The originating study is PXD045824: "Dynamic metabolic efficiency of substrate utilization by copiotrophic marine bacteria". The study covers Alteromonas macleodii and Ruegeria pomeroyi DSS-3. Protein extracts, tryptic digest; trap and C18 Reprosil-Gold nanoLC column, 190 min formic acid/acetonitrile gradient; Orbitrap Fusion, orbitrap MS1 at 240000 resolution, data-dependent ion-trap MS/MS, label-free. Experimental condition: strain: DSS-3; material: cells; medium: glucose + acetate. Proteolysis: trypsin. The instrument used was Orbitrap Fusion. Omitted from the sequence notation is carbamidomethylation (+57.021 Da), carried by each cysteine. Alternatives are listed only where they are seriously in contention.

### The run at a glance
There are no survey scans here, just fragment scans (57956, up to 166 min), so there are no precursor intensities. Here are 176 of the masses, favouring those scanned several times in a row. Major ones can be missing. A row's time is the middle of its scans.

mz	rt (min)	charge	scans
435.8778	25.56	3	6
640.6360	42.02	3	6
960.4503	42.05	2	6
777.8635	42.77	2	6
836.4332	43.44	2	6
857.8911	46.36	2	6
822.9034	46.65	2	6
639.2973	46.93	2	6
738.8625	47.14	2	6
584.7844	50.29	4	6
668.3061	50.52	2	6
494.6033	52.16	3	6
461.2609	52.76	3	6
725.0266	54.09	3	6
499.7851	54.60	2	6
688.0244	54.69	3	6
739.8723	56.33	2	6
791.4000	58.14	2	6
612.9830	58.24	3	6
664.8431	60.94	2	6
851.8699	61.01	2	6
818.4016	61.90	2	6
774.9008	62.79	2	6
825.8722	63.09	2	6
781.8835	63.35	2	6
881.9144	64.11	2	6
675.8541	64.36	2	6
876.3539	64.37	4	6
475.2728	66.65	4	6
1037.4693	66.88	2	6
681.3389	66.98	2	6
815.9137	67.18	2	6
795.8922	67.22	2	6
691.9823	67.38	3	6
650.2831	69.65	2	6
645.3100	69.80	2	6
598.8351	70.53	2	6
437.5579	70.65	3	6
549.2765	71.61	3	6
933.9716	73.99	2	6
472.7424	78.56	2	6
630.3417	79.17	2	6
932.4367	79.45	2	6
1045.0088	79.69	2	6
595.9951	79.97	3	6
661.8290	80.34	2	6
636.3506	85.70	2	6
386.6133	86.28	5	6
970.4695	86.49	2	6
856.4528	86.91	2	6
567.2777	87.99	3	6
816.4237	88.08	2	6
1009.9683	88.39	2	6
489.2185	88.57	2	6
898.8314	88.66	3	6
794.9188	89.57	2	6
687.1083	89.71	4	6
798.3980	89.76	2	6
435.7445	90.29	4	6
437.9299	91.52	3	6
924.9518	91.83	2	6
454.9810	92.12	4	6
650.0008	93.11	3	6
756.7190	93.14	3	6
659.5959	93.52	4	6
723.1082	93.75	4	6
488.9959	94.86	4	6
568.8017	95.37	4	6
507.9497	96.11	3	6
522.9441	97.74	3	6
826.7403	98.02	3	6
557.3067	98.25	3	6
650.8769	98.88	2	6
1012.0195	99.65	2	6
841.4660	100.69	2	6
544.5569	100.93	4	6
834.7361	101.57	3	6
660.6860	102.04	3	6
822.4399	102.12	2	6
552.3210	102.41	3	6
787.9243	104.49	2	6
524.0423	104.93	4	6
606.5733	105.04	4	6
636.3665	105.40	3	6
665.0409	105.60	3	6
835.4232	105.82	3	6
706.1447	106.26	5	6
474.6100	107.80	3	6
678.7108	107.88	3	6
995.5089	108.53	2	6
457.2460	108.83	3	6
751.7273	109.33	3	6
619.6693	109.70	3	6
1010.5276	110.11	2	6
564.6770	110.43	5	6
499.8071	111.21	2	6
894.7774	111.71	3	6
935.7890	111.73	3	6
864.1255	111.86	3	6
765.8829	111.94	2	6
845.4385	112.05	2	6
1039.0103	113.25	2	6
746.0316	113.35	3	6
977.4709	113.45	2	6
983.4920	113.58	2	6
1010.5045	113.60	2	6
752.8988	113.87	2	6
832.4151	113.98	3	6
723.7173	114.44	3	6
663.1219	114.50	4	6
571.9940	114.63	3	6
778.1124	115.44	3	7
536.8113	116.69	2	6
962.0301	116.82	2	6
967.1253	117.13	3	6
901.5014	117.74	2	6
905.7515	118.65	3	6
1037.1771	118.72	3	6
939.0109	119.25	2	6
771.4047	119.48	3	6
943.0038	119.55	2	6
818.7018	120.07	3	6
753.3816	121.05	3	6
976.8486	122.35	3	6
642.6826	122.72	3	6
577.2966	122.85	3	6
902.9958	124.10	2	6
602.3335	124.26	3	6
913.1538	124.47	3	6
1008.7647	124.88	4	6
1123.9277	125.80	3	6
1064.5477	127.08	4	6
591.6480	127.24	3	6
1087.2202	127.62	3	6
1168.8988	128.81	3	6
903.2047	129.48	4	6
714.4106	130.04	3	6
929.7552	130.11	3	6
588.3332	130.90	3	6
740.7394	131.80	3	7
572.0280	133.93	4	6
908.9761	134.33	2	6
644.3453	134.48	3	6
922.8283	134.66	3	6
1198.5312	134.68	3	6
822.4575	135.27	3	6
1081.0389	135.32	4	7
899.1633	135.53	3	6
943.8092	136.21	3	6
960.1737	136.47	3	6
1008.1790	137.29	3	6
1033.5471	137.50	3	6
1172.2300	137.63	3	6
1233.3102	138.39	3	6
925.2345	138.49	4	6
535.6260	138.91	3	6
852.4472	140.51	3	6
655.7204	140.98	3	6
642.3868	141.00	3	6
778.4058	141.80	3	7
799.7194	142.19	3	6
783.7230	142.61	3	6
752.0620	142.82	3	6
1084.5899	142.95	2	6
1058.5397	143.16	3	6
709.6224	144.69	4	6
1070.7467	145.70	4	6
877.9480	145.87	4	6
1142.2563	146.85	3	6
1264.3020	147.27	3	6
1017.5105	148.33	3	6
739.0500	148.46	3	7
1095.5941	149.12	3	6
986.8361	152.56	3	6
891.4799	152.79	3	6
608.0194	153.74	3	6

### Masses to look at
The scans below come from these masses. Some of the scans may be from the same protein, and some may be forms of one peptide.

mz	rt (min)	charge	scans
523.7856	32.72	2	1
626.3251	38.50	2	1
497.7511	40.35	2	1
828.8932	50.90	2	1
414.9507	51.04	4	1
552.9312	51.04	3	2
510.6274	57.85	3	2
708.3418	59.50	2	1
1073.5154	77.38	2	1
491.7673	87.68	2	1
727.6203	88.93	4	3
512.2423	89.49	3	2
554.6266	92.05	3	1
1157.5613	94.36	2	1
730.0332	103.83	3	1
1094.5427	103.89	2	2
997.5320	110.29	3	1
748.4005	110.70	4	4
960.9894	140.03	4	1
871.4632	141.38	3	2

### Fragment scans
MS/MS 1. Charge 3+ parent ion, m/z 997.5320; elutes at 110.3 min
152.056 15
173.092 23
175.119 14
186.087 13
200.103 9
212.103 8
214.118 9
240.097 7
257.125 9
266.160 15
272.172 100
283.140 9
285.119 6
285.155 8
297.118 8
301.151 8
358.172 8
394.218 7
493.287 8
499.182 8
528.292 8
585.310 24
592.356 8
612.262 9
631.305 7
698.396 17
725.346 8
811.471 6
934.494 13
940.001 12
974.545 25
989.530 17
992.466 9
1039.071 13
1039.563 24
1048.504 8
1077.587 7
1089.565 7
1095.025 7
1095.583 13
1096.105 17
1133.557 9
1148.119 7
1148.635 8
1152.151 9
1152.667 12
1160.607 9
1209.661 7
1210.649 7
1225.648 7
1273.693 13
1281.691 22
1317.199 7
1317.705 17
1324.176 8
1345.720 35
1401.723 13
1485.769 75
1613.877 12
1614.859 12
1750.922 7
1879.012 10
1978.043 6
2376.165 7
Annotation:
y1 175.119
y5 528.292
y6 585.310
y7 698.396
y8 811.471
y9 974.545
y10 1089.565
y11 1160.607
y12 1273.693
y14 1485.769
y15 1613.877
y16 1750.922
y18²⁺ 940.001
y19 1978.043
y19²⁺ 989.530
y20²⁺ 1039.071
y22²⁺ 1152.151
y23²⁺ 1209.661
y25²⁺ 1281.691
y26²⁺ 1317.199
y27²⁺ 1345.720
b2 173.092
b3 301.151
b4 358.172
b3-H2O 283.140
b12-NH3 1095.583
QG internal 186.087
AQ internal 200.103
PN internal 212.103
AQG internal 257.125
HK internal 266.160
GAHK internal 394.218
y26²⁺ M+1 1317.705
Call: TAQGAGSDLIVVGAHKPDLADYLLGPNAAR (0.99)

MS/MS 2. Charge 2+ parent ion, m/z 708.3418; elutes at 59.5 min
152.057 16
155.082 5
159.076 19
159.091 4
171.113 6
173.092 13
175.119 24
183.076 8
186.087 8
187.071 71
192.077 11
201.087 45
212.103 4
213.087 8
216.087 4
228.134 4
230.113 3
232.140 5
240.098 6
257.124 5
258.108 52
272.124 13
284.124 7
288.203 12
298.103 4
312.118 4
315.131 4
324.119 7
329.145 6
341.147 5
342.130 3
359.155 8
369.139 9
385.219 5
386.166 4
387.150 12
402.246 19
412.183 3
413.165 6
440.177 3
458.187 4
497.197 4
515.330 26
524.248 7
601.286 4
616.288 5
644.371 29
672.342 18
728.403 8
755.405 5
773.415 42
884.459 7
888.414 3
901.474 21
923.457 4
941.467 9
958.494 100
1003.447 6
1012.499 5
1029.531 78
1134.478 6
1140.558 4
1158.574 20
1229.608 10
Annotation:
y1 175.119
y2 288.203
y3 402.246
y4 515.330
y5 644.371
y6 773.415
y7 901.474
y8 958.494
y9 1029.531
y10 1158.574
y11 1229.608
b2 187.071
b3 258.108
b4 387.150
b5 458.187
y3-NH3 385.219
y6-H2O 755.405
y8-NH3 941.467
y9-NH3 1012.499
y10-H2O 1140.558
b3-H2O 240.098
b4-H2O 369.139
b5-H2O 440.177
b6-H2O 497.197
a2 159.076
a3 230.113
a4 359.155
EA-CO internal 173.092
EA-H2O internal 183.076
GQ internal 186.087
EA internal 201.087
LN internal 228.134
AGQ internal 257.124
AEA internal 272.124
GQE internal 315.131
AEAG internal 329.145
EAGQ internal 386.166
Call: GEAEAGQEELNIR (0.99)
Probable co-eluting peptide: VALMDTDPQGSAGR, charge 2, m/z 709.34; its peaks: b2 171.113, y2 232.140, y7 672.342, y9 888.414, y10 1003.447, y11 1134.478

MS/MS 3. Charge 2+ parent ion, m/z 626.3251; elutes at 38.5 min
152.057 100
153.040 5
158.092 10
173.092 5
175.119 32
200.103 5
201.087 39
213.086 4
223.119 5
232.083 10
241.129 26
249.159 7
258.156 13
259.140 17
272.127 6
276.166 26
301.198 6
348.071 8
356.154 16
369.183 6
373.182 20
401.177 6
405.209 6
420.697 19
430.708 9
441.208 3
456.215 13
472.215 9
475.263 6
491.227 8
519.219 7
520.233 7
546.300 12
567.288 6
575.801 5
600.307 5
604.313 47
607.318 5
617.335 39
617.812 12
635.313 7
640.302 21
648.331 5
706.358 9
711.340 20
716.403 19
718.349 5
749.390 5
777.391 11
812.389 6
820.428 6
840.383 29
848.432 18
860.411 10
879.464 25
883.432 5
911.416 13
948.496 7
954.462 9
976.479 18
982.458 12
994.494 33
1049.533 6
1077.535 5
Annotation:
y1 175.119
y2 276.166
y4 475.263
y5 546.300
y6 617.335
y7 716.403
y8 879.464
y9 994.494
y10²⁺ 575.801
b2 258.156
b3 373.182
b5 635.313
b6 706.358
b7 777.391
b8 848.432
b9 976.479
b10 1077.535
y1-NH3 158.092
y2-NH3 259.140
y6-NH3 600.307
y10-NH3²⁺ 567.288
b2-NH3 241.129
b3-NH3 356.154
b4-NH3 519.219
a5 607.318
a7 749.390
a8 820.428
a10 1049.533
precursor-NH3²⁺ 617.812
AQ internal 200.103
Call: TRDYVAAAQTR (0.99)

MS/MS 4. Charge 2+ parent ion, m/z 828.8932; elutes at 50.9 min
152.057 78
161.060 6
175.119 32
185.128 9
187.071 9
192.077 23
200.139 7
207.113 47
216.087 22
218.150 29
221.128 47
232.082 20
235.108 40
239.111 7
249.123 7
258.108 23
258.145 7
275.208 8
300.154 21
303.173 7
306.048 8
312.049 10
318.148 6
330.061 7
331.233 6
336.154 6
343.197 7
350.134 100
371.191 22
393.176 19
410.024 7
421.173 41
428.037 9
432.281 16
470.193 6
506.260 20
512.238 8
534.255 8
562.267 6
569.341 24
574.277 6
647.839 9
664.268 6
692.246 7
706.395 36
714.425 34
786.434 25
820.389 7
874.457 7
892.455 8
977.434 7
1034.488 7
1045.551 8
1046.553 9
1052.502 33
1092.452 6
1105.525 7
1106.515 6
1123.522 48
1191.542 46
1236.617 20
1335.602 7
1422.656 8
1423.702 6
Annotation:
y2 218.150
y3 331.233
y4 432.281
y5 569.341
y6 706.395
y8 892.455
y9 1052.502
y10 1123.522
y10²⁺ 562.267
y11 1236.617
y13 1422.656
b2 235.108
b3 350.134
b4 421.173
b5 534.255
y2-H2O 200.139
y8-H2O 874.457
y9-H2O 1034.488
y10-H2O 1105.525
y10-NH3 1106.515
a2 207.113
a4 393.176
a5 506.260
precursor-NH3²⁺ 820.389
AL internal 185.128
AD internal 187.071
HT internal 239.111
ADA internal 258.108
DAL internal 300.154
ADAL internal 371.191
Call: YADALACADHHTIAK (0.99)

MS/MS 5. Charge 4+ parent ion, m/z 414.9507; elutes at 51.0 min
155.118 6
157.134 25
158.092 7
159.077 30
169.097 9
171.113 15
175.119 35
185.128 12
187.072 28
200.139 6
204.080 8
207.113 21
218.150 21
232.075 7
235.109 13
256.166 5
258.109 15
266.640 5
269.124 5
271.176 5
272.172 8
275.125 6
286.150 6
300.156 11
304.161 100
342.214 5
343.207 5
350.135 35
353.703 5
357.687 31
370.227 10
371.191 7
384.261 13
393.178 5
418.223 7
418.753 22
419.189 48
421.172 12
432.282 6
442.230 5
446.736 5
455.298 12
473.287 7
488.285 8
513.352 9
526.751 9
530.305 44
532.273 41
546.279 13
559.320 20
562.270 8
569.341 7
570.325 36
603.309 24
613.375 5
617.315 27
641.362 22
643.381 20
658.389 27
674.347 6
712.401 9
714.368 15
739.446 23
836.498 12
The same neutral mass as scan 4, in a different charge state and at about the same time. Recurring here: that scan's b2, b3, b4, y2, y4, y5 and y10²⁺.
Annotation:
y2 218.150
y4 432.282
y5 569.341
y6²⁺ 353.703
y8²⁺ 446.736
y9²⁺ 526.751
y10²⁺ 562.270
b2 235.109
b3 350.135
b4 421.172
y2-H2O 200.139
a2 207.113
a4 393.178
Call: YADALACADHHTIAK (0.90)

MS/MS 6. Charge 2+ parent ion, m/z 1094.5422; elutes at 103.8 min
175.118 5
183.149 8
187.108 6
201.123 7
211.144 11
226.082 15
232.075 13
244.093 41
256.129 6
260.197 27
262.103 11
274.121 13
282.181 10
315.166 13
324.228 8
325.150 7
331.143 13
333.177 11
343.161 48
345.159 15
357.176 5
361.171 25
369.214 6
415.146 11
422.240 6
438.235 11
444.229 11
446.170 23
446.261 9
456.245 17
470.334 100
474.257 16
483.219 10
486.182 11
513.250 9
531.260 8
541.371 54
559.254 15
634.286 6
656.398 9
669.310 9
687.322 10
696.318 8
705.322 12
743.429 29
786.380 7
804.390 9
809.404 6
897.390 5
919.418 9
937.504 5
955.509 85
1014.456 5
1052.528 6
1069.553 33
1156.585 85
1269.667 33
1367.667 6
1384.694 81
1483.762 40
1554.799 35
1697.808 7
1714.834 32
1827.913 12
Annotation:
y2 260.197
y4 470.334
y5 541.371
y6 656.398
y7 743.429
y9 955.509
y10 1069.553
y11 1156.585
y12 1269.667
y13 1384.694
y14 1483.762
y15 1554.799
y16 1714.834
y17 1827.913
b3 262.103
b4 361.171
b5 474.257
b6 634.286
b7 705.322
b8 804.390
b9 919.418
y9-H2O 937.504
y10-NH3 1052.528
y13-NH3 1367.667
y16-NH3 1697.808
b3-H2O 244.093
b4-H2O 343.161
b5-H2O 456.245
b8-H2O 786.380
a4 333.177
a5 446.261
PI-CO internal 183.149
SV internal 187.108
IS internal 201.123
PI internal 211.144
CA internal 232.075
LC internal 274.121
API internal 282.181
ISN internal 315.166
PIL internal 324.228
CAV internal 331.143
LCA internal 345.159
PDSD internal 415.146
VLCA internal 444.229
CAVD internal 446.170
PDSDA internal 486.182
Call: SSSVLCAVDISNPDSDAPILK (0.99)

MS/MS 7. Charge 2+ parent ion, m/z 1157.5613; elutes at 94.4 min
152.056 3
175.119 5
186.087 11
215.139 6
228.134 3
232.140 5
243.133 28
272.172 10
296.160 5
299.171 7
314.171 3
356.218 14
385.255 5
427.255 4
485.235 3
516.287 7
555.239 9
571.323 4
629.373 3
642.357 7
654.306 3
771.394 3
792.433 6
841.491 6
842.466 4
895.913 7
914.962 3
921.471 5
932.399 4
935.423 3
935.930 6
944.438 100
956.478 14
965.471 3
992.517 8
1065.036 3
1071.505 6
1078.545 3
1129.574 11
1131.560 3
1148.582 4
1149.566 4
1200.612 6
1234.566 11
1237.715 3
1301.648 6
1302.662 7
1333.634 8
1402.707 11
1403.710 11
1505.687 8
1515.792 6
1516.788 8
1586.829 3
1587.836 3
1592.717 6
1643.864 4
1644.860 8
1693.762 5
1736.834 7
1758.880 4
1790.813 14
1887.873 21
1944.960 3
Annotation:
y1 175.119
y2 272.172
y3 385.255
y5 571.323
y6 642.357
y7 771.394
y9 956.478
y10 1071.505
y11 1234.566
y12 1333.634
y14 1505.687
y15 1592.717
y16 1693.762
y17 1790.813
y17²⁺ 895.913
y18 1887.873
y18²⁺ 944.438
b2 243.133
b3 356.218
b4 427.255
y18-NH3²⁺ 935.930
a2 215.139
NA internal 186.087
PPT internal 296.160
ELA internal 314.171
PPTSGD internal 555.239
Call: LELAPPTSGDVYDNAEAGEIPR (0.99)

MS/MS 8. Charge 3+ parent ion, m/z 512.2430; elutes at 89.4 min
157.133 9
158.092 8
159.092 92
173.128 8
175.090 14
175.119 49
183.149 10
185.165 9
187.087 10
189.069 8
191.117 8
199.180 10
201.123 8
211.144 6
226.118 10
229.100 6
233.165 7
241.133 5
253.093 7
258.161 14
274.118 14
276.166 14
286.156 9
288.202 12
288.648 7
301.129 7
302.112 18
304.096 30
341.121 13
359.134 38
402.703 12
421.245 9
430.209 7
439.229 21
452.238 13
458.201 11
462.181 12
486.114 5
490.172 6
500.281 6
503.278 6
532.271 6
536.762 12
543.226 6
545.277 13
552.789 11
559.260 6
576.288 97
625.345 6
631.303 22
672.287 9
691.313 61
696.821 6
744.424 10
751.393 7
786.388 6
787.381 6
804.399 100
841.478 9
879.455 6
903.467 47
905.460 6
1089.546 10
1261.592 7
Annotation:
y1 175.119
y2 276.166
y3 439.229
y4 576.288
y4²⁺ 288.648
y5 691.313
y6 804.399
y6²⁺ 402.703
y7 903.467
y7²⁺ 452.238
y8 1089.546
y8²⁺ 545.277
y10 1261.592
y10²⁺ 631.303
y11²⁺ 696.821
b3 274.118
y1-NH3 158.092
y4-NH3 559.260
y6-H2O 786.388
y8-NH3²⁺ 536.762
MG internal 189.069
DH internal 253.093
WV-CO internal 258.161
WV internal 286.156
HY internal 301.129
DW internal 302.112
MGD internal 304.096
GDW internal 359.134
GDWV internal 458.201
MGDW internal 490.172
imm W 159.092
Call: AAMGDWVIDHYTR (0.99)

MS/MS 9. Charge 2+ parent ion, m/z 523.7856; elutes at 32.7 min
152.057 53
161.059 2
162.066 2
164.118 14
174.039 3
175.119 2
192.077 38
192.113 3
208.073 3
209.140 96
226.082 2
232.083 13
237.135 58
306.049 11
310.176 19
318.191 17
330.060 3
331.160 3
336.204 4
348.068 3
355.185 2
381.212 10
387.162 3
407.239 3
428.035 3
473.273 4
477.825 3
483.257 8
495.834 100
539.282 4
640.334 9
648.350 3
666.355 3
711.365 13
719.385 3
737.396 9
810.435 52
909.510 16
Annotation:
y2 310.176
y3 381.212
y5 539.282
y6 640.334
y7 711.365
y8 810.435
y9 909.510
b2 237.135
b3 336.204
b4 407.239
b7 666.355
b8 737.396
b3-H2O 318.191
b7-H2O 648.350
b8-H2O 719.385
a2 209.140
ATGT internal 331.160
Call: HVVATGTAYK (0.99)

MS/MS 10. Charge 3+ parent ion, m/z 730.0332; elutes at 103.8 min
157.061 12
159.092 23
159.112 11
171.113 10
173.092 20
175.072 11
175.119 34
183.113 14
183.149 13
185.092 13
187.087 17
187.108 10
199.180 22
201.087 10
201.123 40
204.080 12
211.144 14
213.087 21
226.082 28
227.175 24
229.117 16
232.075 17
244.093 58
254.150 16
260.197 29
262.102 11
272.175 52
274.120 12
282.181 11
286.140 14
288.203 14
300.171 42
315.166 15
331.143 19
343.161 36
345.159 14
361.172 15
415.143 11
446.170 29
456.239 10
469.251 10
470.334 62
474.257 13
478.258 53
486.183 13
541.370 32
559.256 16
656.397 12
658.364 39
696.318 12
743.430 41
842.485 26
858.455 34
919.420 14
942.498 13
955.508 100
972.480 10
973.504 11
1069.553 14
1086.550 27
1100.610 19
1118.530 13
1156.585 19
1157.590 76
Same neutral mass as scan 6, in a different charge state and at about the same time. Shared peaks include scan 6's y2, y4, y5, y6, y7, y9, y10 and y11.
Annotation:
y2 260.197
y4 470.334
y5 541.370
y6 656.397
y7 743.430
y8 858.455
y9 955.508
y9²⁺ 478.258
y10 1069.553
y11 1156.585
b2 175.072
b3 262.102
b4 361.172
b5 474.257
b9 919.420
y9-H2O²⁺ 469.251
b2-H2O 157.061
b3-H2O 244.093
b4-H2O 343.161
API internal 282.181
AVD internal 286.140
ISN internal 315.166
CAV internal 331.143
LCA internal 345.159
PDSD internal 415.143
CAVD internal 446.170
PDSDA internal 486.183
Call: SSSVLCAVDISNPDSDAPILK (0.99)
Probable co-eluting peptide: LWAEDIAGNIAGAR, charge 2, m/z 728.88; its peaks: y1 175.119, b2 300.171, y7 658.364, y9 842.485, y11 1086.550, y12 1157.590

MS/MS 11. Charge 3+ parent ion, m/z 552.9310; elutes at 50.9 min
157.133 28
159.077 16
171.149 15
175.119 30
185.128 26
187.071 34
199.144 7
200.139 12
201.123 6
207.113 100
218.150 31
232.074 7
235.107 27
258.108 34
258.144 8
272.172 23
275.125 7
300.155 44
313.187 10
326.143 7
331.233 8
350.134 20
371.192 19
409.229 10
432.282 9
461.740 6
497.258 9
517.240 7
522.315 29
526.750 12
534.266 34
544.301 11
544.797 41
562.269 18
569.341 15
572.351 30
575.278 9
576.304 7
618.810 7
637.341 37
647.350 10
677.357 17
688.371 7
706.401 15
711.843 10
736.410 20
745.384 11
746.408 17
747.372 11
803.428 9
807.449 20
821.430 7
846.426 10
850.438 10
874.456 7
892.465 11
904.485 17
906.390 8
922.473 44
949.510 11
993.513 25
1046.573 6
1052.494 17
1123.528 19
The same neutral mass as scan 4, in a different charge state and at about the same time. Shared peaks include scan 4's y3, y4, y5, y6, y8, y9, y10 and y10²⁺.
Annotation:
y2 218.150
y3 331.233
y4 432.282
y5 569.341
y6 706.401
y7 821.430
y8 892.465
y9 1052.494
y9²⁺ 526.750
y10 1123.528
y10²⁺ 562.269
y11²⁺ 618.810
y13²⁺ 711.843
b2 235.107
b3 350.134
y2-H2O 200.139
y2-NH3 201.123
y8-H2O 874.456
a2 207.113
ADA internal 258.108
Call: YADALACADHHTIAK (0.99)
Probable co-eluting peptide: IADAVDLHPR, charge 2, m/z 553.80; its peaks: y1 175.119, b2 185.128, y2 272.172, b3 300.155, b4 371.192, y3 409.229, y4 522.315, y5 637.341, y6 736.410, y7 807.449, y8 922.473, y9 993.513

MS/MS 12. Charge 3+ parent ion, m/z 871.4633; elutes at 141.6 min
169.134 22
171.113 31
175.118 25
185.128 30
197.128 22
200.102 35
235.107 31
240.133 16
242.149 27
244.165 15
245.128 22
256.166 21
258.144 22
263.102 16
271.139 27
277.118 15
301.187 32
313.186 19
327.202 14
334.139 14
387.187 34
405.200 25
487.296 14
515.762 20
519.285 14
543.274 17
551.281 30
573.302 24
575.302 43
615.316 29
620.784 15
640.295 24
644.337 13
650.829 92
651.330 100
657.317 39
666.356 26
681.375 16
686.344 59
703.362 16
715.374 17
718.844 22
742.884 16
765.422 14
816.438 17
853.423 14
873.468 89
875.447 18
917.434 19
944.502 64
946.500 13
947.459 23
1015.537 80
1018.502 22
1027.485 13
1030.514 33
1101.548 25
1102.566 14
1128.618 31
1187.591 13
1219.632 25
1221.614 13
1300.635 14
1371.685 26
Annotation:
y3 405.200
y5 575.302
y6 703.362
y7 816.438
y8 873.468
y9 944.502
y10 1015.537
y11 1128.618
b2 171.113
b6 543.274
b7 657.317
b9 917.434
b10 1030.514
b11 1101.548
b13 1300.635
b14 1371.685
y2-H2O 258.144
y3-H2O 387.187
b7-NH3 640.295
LA internal 185.128
AQ internal 200.102
LQ internal 242.149
AAL internal 256.166
AQA internal 271.139
LAQ internal 313.186
PYLAQ internal 573.302
PYLAQA internal 644.337
Call: IGGSDLNPYLAQAALLAAGLQGIEEK (0.90)

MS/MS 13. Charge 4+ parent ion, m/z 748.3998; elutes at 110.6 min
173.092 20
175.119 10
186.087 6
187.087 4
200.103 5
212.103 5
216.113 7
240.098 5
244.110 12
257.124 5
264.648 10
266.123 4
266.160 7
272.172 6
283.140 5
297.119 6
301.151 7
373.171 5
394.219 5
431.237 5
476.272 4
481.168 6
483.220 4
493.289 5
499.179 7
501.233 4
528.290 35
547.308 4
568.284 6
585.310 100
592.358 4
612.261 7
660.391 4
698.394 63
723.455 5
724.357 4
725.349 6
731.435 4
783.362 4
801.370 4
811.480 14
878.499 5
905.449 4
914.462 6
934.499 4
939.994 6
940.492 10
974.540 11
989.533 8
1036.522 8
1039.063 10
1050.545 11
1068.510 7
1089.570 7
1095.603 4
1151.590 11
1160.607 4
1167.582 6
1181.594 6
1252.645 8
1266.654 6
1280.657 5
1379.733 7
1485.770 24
Same neutral mass as scan 1, at another charge and at about the same time. Shared peaks include scan 1's y8, y9, y10, y11, y14, y18²⁺, y19²⁺ and y20²⁺.
Annotation:
y1 175.119
y4 431.237
y5 528.290
y5²⁺ 264.648
y6 585.310
y7 698.394
y8 811.480
y9 974.540
y10 1089.570
y11 1160.607
y14 1485.770
y18²⁺ 939.994
y19²⁺ 989.533
y20²⁺ 1039.063
y21²⁺ 1095.603
b2 173.092
b3 301.151
b9 801.370
b10 914.462
y6-NH3 568.284
b3-H2O 283.140
b9-H2O 783.362
QG internal 186.087
AQ internal 200.103
PN internal 212.103
AQG internal 257.124
GAH internal 266.123
HK internal 266.160
GSDL internal 373.171
GAHK internal 394.219
y18²⁺ M+1 940.492
Call: TAQGAGSDLIVVGAHKPDLADYLLGPNAAR (0.99)

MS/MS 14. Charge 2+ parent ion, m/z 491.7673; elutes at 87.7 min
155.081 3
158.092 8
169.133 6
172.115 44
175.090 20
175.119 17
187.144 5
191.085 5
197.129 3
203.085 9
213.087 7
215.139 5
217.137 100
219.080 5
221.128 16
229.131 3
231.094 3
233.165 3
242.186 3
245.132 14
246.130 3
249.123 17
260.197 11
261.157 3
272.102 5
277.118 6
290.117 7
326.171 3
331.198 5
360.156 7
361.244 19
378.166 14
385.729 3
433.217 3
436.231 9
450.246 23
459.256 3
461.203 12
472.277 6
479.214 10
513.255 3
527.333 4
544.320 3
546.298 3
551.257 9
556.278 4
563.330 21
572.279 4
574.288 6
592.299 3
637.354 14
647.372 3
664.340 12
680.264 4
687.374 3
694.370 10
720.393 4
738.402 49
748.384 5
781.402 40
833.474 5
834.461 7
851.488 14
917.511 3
Annotation:
y2 260.197
y3 361.244
y5 637.354
y6 738.402
y7 851.488
b2 245.132
y2-H2O 242.186
y4-H2O 472.277
y6-H2O 720.393
y7-H2O 833.474
y7-NH3 834.461
a2 217.137
TFE-H2O internal 360.156
TFE internal 378.166
TFET internal 479.214
Call: MLTFETLK (0.99)
Probable co-eluting peptide: AMSMLGFAR, charge 2, m/z 492.24; its peaks: y1 175.119, b2 203.085, b3 290.117, y4 450.246, y5 563.330, y6 694.370, y7 781.402

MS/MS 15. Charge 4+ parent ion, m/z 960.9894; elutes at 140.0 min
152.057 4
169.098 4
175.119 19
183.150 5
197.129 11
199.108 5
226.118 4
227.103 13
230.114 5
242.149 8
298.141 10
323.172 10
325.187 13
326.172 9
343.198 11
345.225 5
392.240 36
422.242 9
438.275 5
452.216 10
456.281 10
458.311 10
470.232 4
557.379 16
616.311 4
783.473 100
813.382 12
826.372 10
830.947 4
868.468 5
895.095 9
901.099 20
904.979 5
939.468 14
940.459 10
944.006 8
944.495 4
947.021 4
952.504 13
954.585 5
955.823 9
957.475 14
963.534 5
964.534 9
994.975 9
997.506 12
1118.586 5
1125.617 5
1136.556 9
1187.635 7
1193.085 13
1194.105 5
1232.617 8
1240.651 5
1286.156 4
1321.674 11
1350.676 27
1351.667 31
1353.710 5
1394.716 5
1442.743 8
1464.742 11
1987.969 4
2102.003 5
Annotation: none made
Call: no confident match

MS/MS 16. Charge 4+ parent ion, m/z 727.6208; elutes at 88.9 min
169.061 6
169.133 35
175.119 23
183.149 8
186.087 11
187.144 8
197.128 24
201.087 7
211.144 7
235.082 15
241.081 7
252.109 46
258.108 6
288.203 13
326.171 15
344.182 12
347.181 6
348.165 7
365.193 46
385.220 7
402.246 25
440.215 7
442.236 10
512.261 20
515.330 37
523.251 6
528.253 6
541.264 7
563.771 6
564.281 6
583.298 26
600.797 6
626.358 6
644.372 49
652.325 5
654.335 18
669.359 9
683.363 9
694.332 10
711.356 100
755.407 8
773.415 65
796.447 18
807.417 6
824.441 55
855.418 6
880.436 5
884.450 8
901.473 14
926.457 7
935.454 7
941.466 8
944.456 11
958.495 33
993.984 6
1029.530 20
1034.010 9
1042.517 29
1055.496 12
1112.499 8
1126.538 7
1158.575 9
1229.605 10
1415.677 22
Relative to scan 2, the neutral mass is about 1491.79 Da heavier. Shared peaks include scan 2's y4, y5, y6, y7, y8, y9, y10 and y11.
Annotation:
y1 175.119
y2 288.203
y3 402.246
y4 515.330
y5 644.372
y6 773.415
y7 901.473
y8 958.495
y9 1029.530
y10 1158.575
y11 1229.605
y13 1415.677
y17²⁺ 944.456
y18²⁺ 993.984
y19²⁺ 1042.517
b2 252.109
b3 365.193
b4 512.261
b5 583.298
b6 654.335
b7 711.356
b8 824.441
y3-NH3 385.220
y5-H2O 626.358
y6-H2O 755.407
y7-NH3 884.450
y7-H2O²⁺ 442.236
y8-NH3 941.466
y17-H2O²⁺ 935.454
y19-NH3²⁺ 1034.010
b2-NH3 235.082
b3-H2O 347.181
b3-NH3 348.165
b7-NH3 694.332
b8-NH3 807.417
a7 683.363
a8 796.447
PV-CO internal 169.133
IP-CO internal 183.149
GQ internal 186.087
PV internal 197.128
EA internal 201.087
IP internal 211.144
QE internal 258.108
PVE internal 326.171
PVEN internal 440.215
PVENT internal 541.264
PVENTK internal 669.359
Call: NHLFAAGIPVENTKGEAEAGQEELNIR (0.99)

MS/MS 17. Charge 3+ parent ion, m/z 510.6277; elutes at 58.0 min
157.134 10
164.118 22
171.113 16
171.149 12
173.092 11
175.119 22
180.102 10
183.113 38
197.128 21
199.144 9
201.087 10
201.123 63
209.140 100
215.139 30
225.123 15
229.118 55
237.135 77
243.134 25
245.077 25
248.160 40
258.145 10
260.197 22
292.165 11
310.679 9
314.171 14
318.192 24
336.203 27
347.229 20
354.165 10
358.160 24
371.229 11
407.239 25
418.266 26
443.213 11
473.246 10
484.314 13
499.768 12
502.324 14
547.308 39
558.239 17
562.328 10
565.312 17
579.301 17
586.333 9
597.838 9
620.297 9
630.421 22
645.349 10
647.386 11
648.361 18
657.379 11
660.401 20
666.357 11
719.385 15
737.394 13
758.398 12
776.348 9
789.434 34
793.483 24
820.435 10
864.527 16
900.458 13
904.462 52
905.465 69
Relative to scan 9, this peptide measures about 483.30 Da heavier. Shared peaks include that scan's b2, b3, b4, b7 and b8. Moved by the same mass: that scan's y2 to 793.483 (y6 here), y3 to 864.527 (y7 here).
Annotation:
y2 260.197
y4 502.324
y5 630.421
y6 793.483
y7 864.527
y11²⁺ 597.838
b2 237.135
b3 336.203
b4 407.239
b6 565.312
b7 666.357
b8 737.394
b9 900.458
b11²⁺ 579.301
y4-H2O 484.314
b3-H2O 318.192
b8-H2O 719.385
a2 209.140
KEI internal 371.229
Call: HVVATGTAYKEILK (0.99)

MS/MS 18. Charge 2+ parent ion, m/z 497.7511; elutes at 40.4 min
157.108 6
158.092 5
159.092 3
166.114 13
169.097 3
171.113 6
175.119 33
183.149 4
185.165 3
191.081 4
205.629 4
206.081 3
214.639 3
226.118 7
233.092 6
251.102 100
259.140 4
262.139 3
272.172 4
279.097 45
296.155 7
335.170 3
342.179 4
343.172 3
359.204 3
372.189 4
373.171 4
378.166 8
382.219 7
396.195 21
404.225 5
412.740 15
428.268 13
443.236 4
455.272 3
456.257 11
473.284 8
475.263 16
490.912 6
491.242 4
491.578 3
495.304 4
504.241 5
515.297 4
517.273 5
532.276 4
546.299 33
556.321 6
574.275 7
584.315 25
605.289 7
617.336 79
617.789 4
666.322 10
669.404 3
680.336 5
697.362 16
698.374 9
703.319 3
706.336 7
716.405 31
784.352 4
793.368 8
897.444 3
Compared with scan 3, the neutral mass is about 257.15 Da lighter. The peaks in common include scan 3's y1, y4, y5, y6 and y7. Moved by the same mass: that scan's b5 to 378.166 (b3 here).
Annotation:
y1 175.119
y3 404.225
y4 475.263
y5 546.299
y6 617.336
y7 716.405
b2 279.097
b3 378.166
y1-H2O 157.108
y1-NH3 158.092
y2-NH3 259.140
a2 251.102
VA internal 171.113
AAAQ internal 342.179
AAQT internal 372.189
Call: DYVAAAQTR (0.99)
Probable co-eluting peptide: RPAGISDAEMERR, charge 3, m/z 496.58; its peaks: b4 382.219, b5 495.304, b7 697.362, b9 897.444

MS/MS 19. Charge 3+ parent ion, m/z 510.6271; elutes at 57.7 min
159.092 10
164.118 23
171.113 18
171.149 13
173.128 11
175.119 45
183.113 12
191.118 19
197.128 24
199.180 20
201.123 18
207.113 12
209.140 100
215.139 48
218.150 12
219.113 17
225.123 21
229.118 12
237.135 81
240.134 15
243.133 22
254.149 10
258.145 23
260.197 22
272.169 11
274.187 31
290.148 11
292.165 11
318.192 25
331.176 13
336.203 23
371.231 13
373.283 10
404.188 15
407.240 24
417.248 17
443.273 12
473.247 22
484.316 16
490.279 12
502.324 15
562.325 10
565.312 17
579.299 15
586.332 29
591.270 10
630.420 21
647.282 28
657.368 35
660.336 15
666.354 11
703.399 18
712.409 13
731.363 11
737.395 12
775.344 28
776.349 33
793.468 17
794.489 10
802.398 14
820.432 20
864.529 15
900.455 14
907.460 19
Same precursor as scan 17 and at about the same time. Shared peaks include that scan's b8, b9, b11²⁺, y2, y4, y5, y6 and y7.
Annotation:
y2 260.197
y3 373.283
y4 502.324
y5 630.420
y6 793.468
y7 864.529
y10²⁺ 562.325
b2 237.135
b3 336.203
b4 407.240
b6 565.312
b7 666.354
b8 737.395
b9 900.455
b11²⁺ 579.299
y4-H2O 484.316
b3-H2O 318.192
b5-H2O 490.279
a2 209.140
KEI internal 371.231
Call: HVVATGTAYKEILK (0.99)

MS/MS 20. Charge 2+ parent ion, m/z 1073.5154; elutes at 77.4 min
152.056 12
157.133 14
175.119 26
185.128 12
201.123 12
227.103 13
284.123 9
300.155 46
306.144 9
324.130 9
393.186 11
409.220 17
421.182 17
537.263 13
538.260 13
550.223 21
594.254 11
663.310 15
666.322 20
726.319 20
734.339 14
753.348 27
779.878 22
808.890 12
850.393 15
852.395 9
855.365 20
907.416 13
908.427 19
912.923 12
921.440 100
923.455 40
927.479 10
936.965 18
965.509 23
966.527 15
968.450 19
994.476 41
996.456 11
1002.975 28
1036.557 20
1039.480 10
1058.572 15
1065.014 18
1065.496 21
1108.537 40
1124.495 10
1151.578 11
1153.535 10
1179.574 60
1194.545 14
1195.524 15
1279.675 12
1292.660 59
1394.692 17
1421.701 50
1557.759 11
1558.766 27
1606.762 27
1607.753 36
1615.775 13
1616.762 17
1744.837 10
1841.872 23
Annotation:
y1 175.119
y9 965.509
y10 1036.557
y11 1151.578
y12 1279.675
y13 1394.692
y14 1557.759
y17²⁺ 936.965
precursor-NH3²⁺ 1065.014
Call: GSEPAFYDKDAPHGLSELGR (0.90)
Probable co-eluting peptide: AAYPEGHELANAGLSGAEAYR, charge 2, m/z 1074.01; its peaks: b3 306.144, y3 409.220, y4 538.260, y6 666.322, b7 726.319, y7 753.348, b8 855.365, y9 923.455, b9 968.450, b10 1039.480, y11 1108.537, y12 1179.574, y13 1292.660, y14 1421.701, y15 1558.766, y16 1615.775, y18 1841.872

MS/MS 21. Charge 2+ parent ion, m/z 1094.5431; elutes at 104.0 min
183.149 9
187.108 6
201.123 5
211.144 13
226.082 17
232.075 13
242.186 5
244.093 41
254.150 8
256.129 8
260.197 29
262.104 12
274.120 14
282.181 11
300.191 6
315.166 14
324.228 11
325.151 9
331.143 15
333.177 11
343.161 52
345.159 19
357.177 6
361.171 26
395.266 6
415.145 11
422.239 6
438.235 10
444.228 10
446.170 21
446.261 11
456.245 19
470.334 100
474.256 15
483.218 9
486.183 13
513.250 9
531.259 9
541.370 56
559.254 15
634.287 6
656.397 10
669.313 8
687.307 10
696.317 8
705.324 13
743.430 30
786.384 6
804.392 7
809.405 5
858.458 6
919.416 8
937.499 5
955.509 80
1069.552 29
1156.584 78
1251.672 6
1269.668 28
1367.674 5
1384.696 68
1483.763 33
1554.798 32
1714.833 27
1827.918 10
The same precursor as scan 6 and at about the same time. The peaks in common include scan 6's y10, y11, y12, y13, y14, y15, y16 and y17.
Annotation:
y2 260.197
y4 470.334
y5 541.370
y6 656.397
y7 743.430
y8 858.458
y9 955.509
y10 1069.552
y11 1156.584
y12 1269.668
y13 1384.696
y14 1483.763
y15 1554.798
y16 1714.833
y17 1827.918
b3 262.104
b4 361.171
b5 474.256
b6 634.287
b7 705.324
b8 804.392
b9 919.416
y2-H2O 242.186
y9-H2O 937.499
y13-NH3 1367.674
b3-H2O 244.093
b4-H2O 343.161
b5-H2O 456.245
b7-H2O 687.307
b8-H2O 786.384
a4 333.177
a5 446.261
PI-CO internal 183.149
SV internal 187.108
IS internal 201.123
PI internal 211.144
CA internal 232.075
LC internal 274.120
API internal 282.181
SVL internal 300.191
ISN internal 315.166
PIL internal 324.228
CAV internal 331.143
LCA internal 345.159
APIL internal 395.266
PDSD internal 415.145
VLCA internal 444.228
CAVD internal 446.170
PDSDA internal 486.183
Call: SSSVLCAVDISNPDSDAPILK (0.99)

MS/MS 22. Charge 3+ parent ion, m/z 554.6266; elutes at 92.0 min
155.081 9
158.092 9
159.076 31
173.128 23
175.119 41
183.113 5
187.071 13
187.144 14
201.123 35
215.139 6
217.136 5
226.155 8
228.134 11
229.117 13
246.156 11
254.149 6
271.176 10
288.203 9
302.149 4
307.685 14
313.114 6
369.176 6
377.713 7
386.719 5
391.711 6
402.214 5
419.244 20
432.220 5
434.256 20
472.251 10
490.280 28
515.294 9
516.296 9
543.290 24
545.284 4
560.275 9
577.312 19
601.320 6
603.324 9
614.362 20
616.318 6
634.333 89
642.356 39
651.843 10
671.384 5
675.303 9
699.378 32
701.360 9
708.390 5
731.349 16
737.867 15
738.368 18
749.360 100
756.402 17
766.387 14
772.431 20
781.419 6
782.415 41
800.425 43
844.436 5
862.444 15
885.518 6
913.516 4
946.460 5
Annotation:
y1 175.119
y2 288.203
y3 419.244
y4 490.280
y5 577.312
y6 634.333
y7 749.360
y8 862.444
b2 201.123
b4 472.251
b5 543.290
b6 642.356
b7 699.378
b8 800.425
b9 913.516
y1-NH3 158.092
y2-NH3 271.176
y3-NH3 402.214
y6-H2O 616.318
y7-H2O 731.349
y8-H2O 844.436
y9-NH3 946.460
b2-H2O 183.113
b8-H2O 782.415
b8-H2O²⁺ 391.711
a2 173.128
a5 515.294
a6 614.362
a7 671.384
a8 772.431
a9 885.518
GT internal 159.076
DA internal 187.071
TL-CO internal 187.144
TL internal 215.139
AVG internal 228.134
LD internal 229.117
Call: SLRDAVGTLDGSAMLR (0.99)

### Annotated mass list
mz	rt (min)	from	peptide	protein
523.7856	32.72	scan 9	HVVATGTAYK	Universal stress protein family protein (Q5LRE5)
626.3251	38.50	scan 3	TRDYVAAAQTR	Oligopeptide/dipeptide ABC transporter, permease protein (Q5LSV9)
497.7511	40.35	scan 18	DYVAAAQTR	Oligopeptide/dipeptide ABC transporter, permease protein (Q5LSV9)
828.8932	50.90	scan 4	YADALACADHHTIAK	Gamma-glutamylisopropylamide synthetase, putative (Q5LQ88)
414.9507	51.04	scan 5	YADALACADHHTIAK	Gamma-glutamylisopropylamide synthetase, putative (Q5LQ88)
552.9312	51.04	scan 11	YADALACADHHTIAK	Gamma-glutamylisopropylamide synthetase, putative (Q5LQ88)
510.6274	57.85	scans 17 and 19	HVVATGTAYKEILK	Universal stress protein family protein (Q5LRE5)
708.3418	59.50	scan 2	GEAEAGQEELNIR	Gamma-glutamylisopropylamide synthetase, putative (Q5LQ88)
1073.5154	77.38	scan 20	GSEPAFYDKDAPHGLSELGR	Gamma-glutamylisopropylamide synthetase, putative (Q5LQ88)
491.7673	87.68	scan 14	MLTFETLK	Gamma-glutamylisopropylamide synthetase, putative (Q5LQ88)
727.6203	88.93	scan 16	NHLFAAGIPVENTKGEAEAGQEELNIR	Gamma-glutamylisopropylamide synthetase, putative (Q5LQ88)
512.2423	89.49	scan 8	AAMGDWVIDHYTR	Gamma-glutamylisopropylamide synthetase, putative (Q5LQ88)
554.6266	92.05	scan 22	SLRDAVGTLDGSAMLR	Gamma-glutamylisopropylamide synthetase, putative (Q5LQ88)
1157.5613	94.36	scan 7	LELAPPTSGDVYDNAEAGEIPR	Gamma-glutamylisopropylamide synthetase, putative (Q5LQ88)
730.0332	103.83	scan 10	SSSVLCAVDISNPDSDAPILK	Universal stress protein family protein (Q5LRE5)
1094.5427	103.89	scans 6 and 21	SSSVLCAVDISNPDSDAPILK	Universal stress protein family protein (Q5LRE5)
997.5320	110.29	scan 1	TAQGAGSDLIVVGAHKPDLADYLLGPNAAR	Universal stress protein family protein (Q5LRE5)
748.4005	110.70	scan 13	TAQGAGSDLIVVGAHKPDLADYLLGPNAAR	Universal stress protein family protein (Q5LRE5)
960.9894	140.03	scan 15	unknown	-
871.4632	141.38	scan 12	IGGSDLNPYLAQAALLAAGLQGIEEK	Gamma-glutamylisopropylamide synthetase, putative (Q5LQ88)

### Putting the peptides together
- Scans 1, 6, 9, 10, 13, 17, 19 and 21: 4 peptides of Universal stress protein family protein (SPO2185, Q5LRE5). These scans cover residues 2-22 and 87-130 of its 145 residues.
- Scans 2, 4, 5, 7, 8, 11, 12, 14, 16, 20 and 22: 9 peptides of Gamma-glutamylisopropylamide synthetase, putative (SPO2607, Q5LQ88). These scans cover residues 1-8, 188-229, 267-286 and 350-426 of its 451 residues.
- Scans 3 and 18: 2 peptides of Oligopeptide/dipeptide ABC transporter, permease protein (SPO1657, Q5LSV9). These scans cover residues 292-302 of its 400 residues.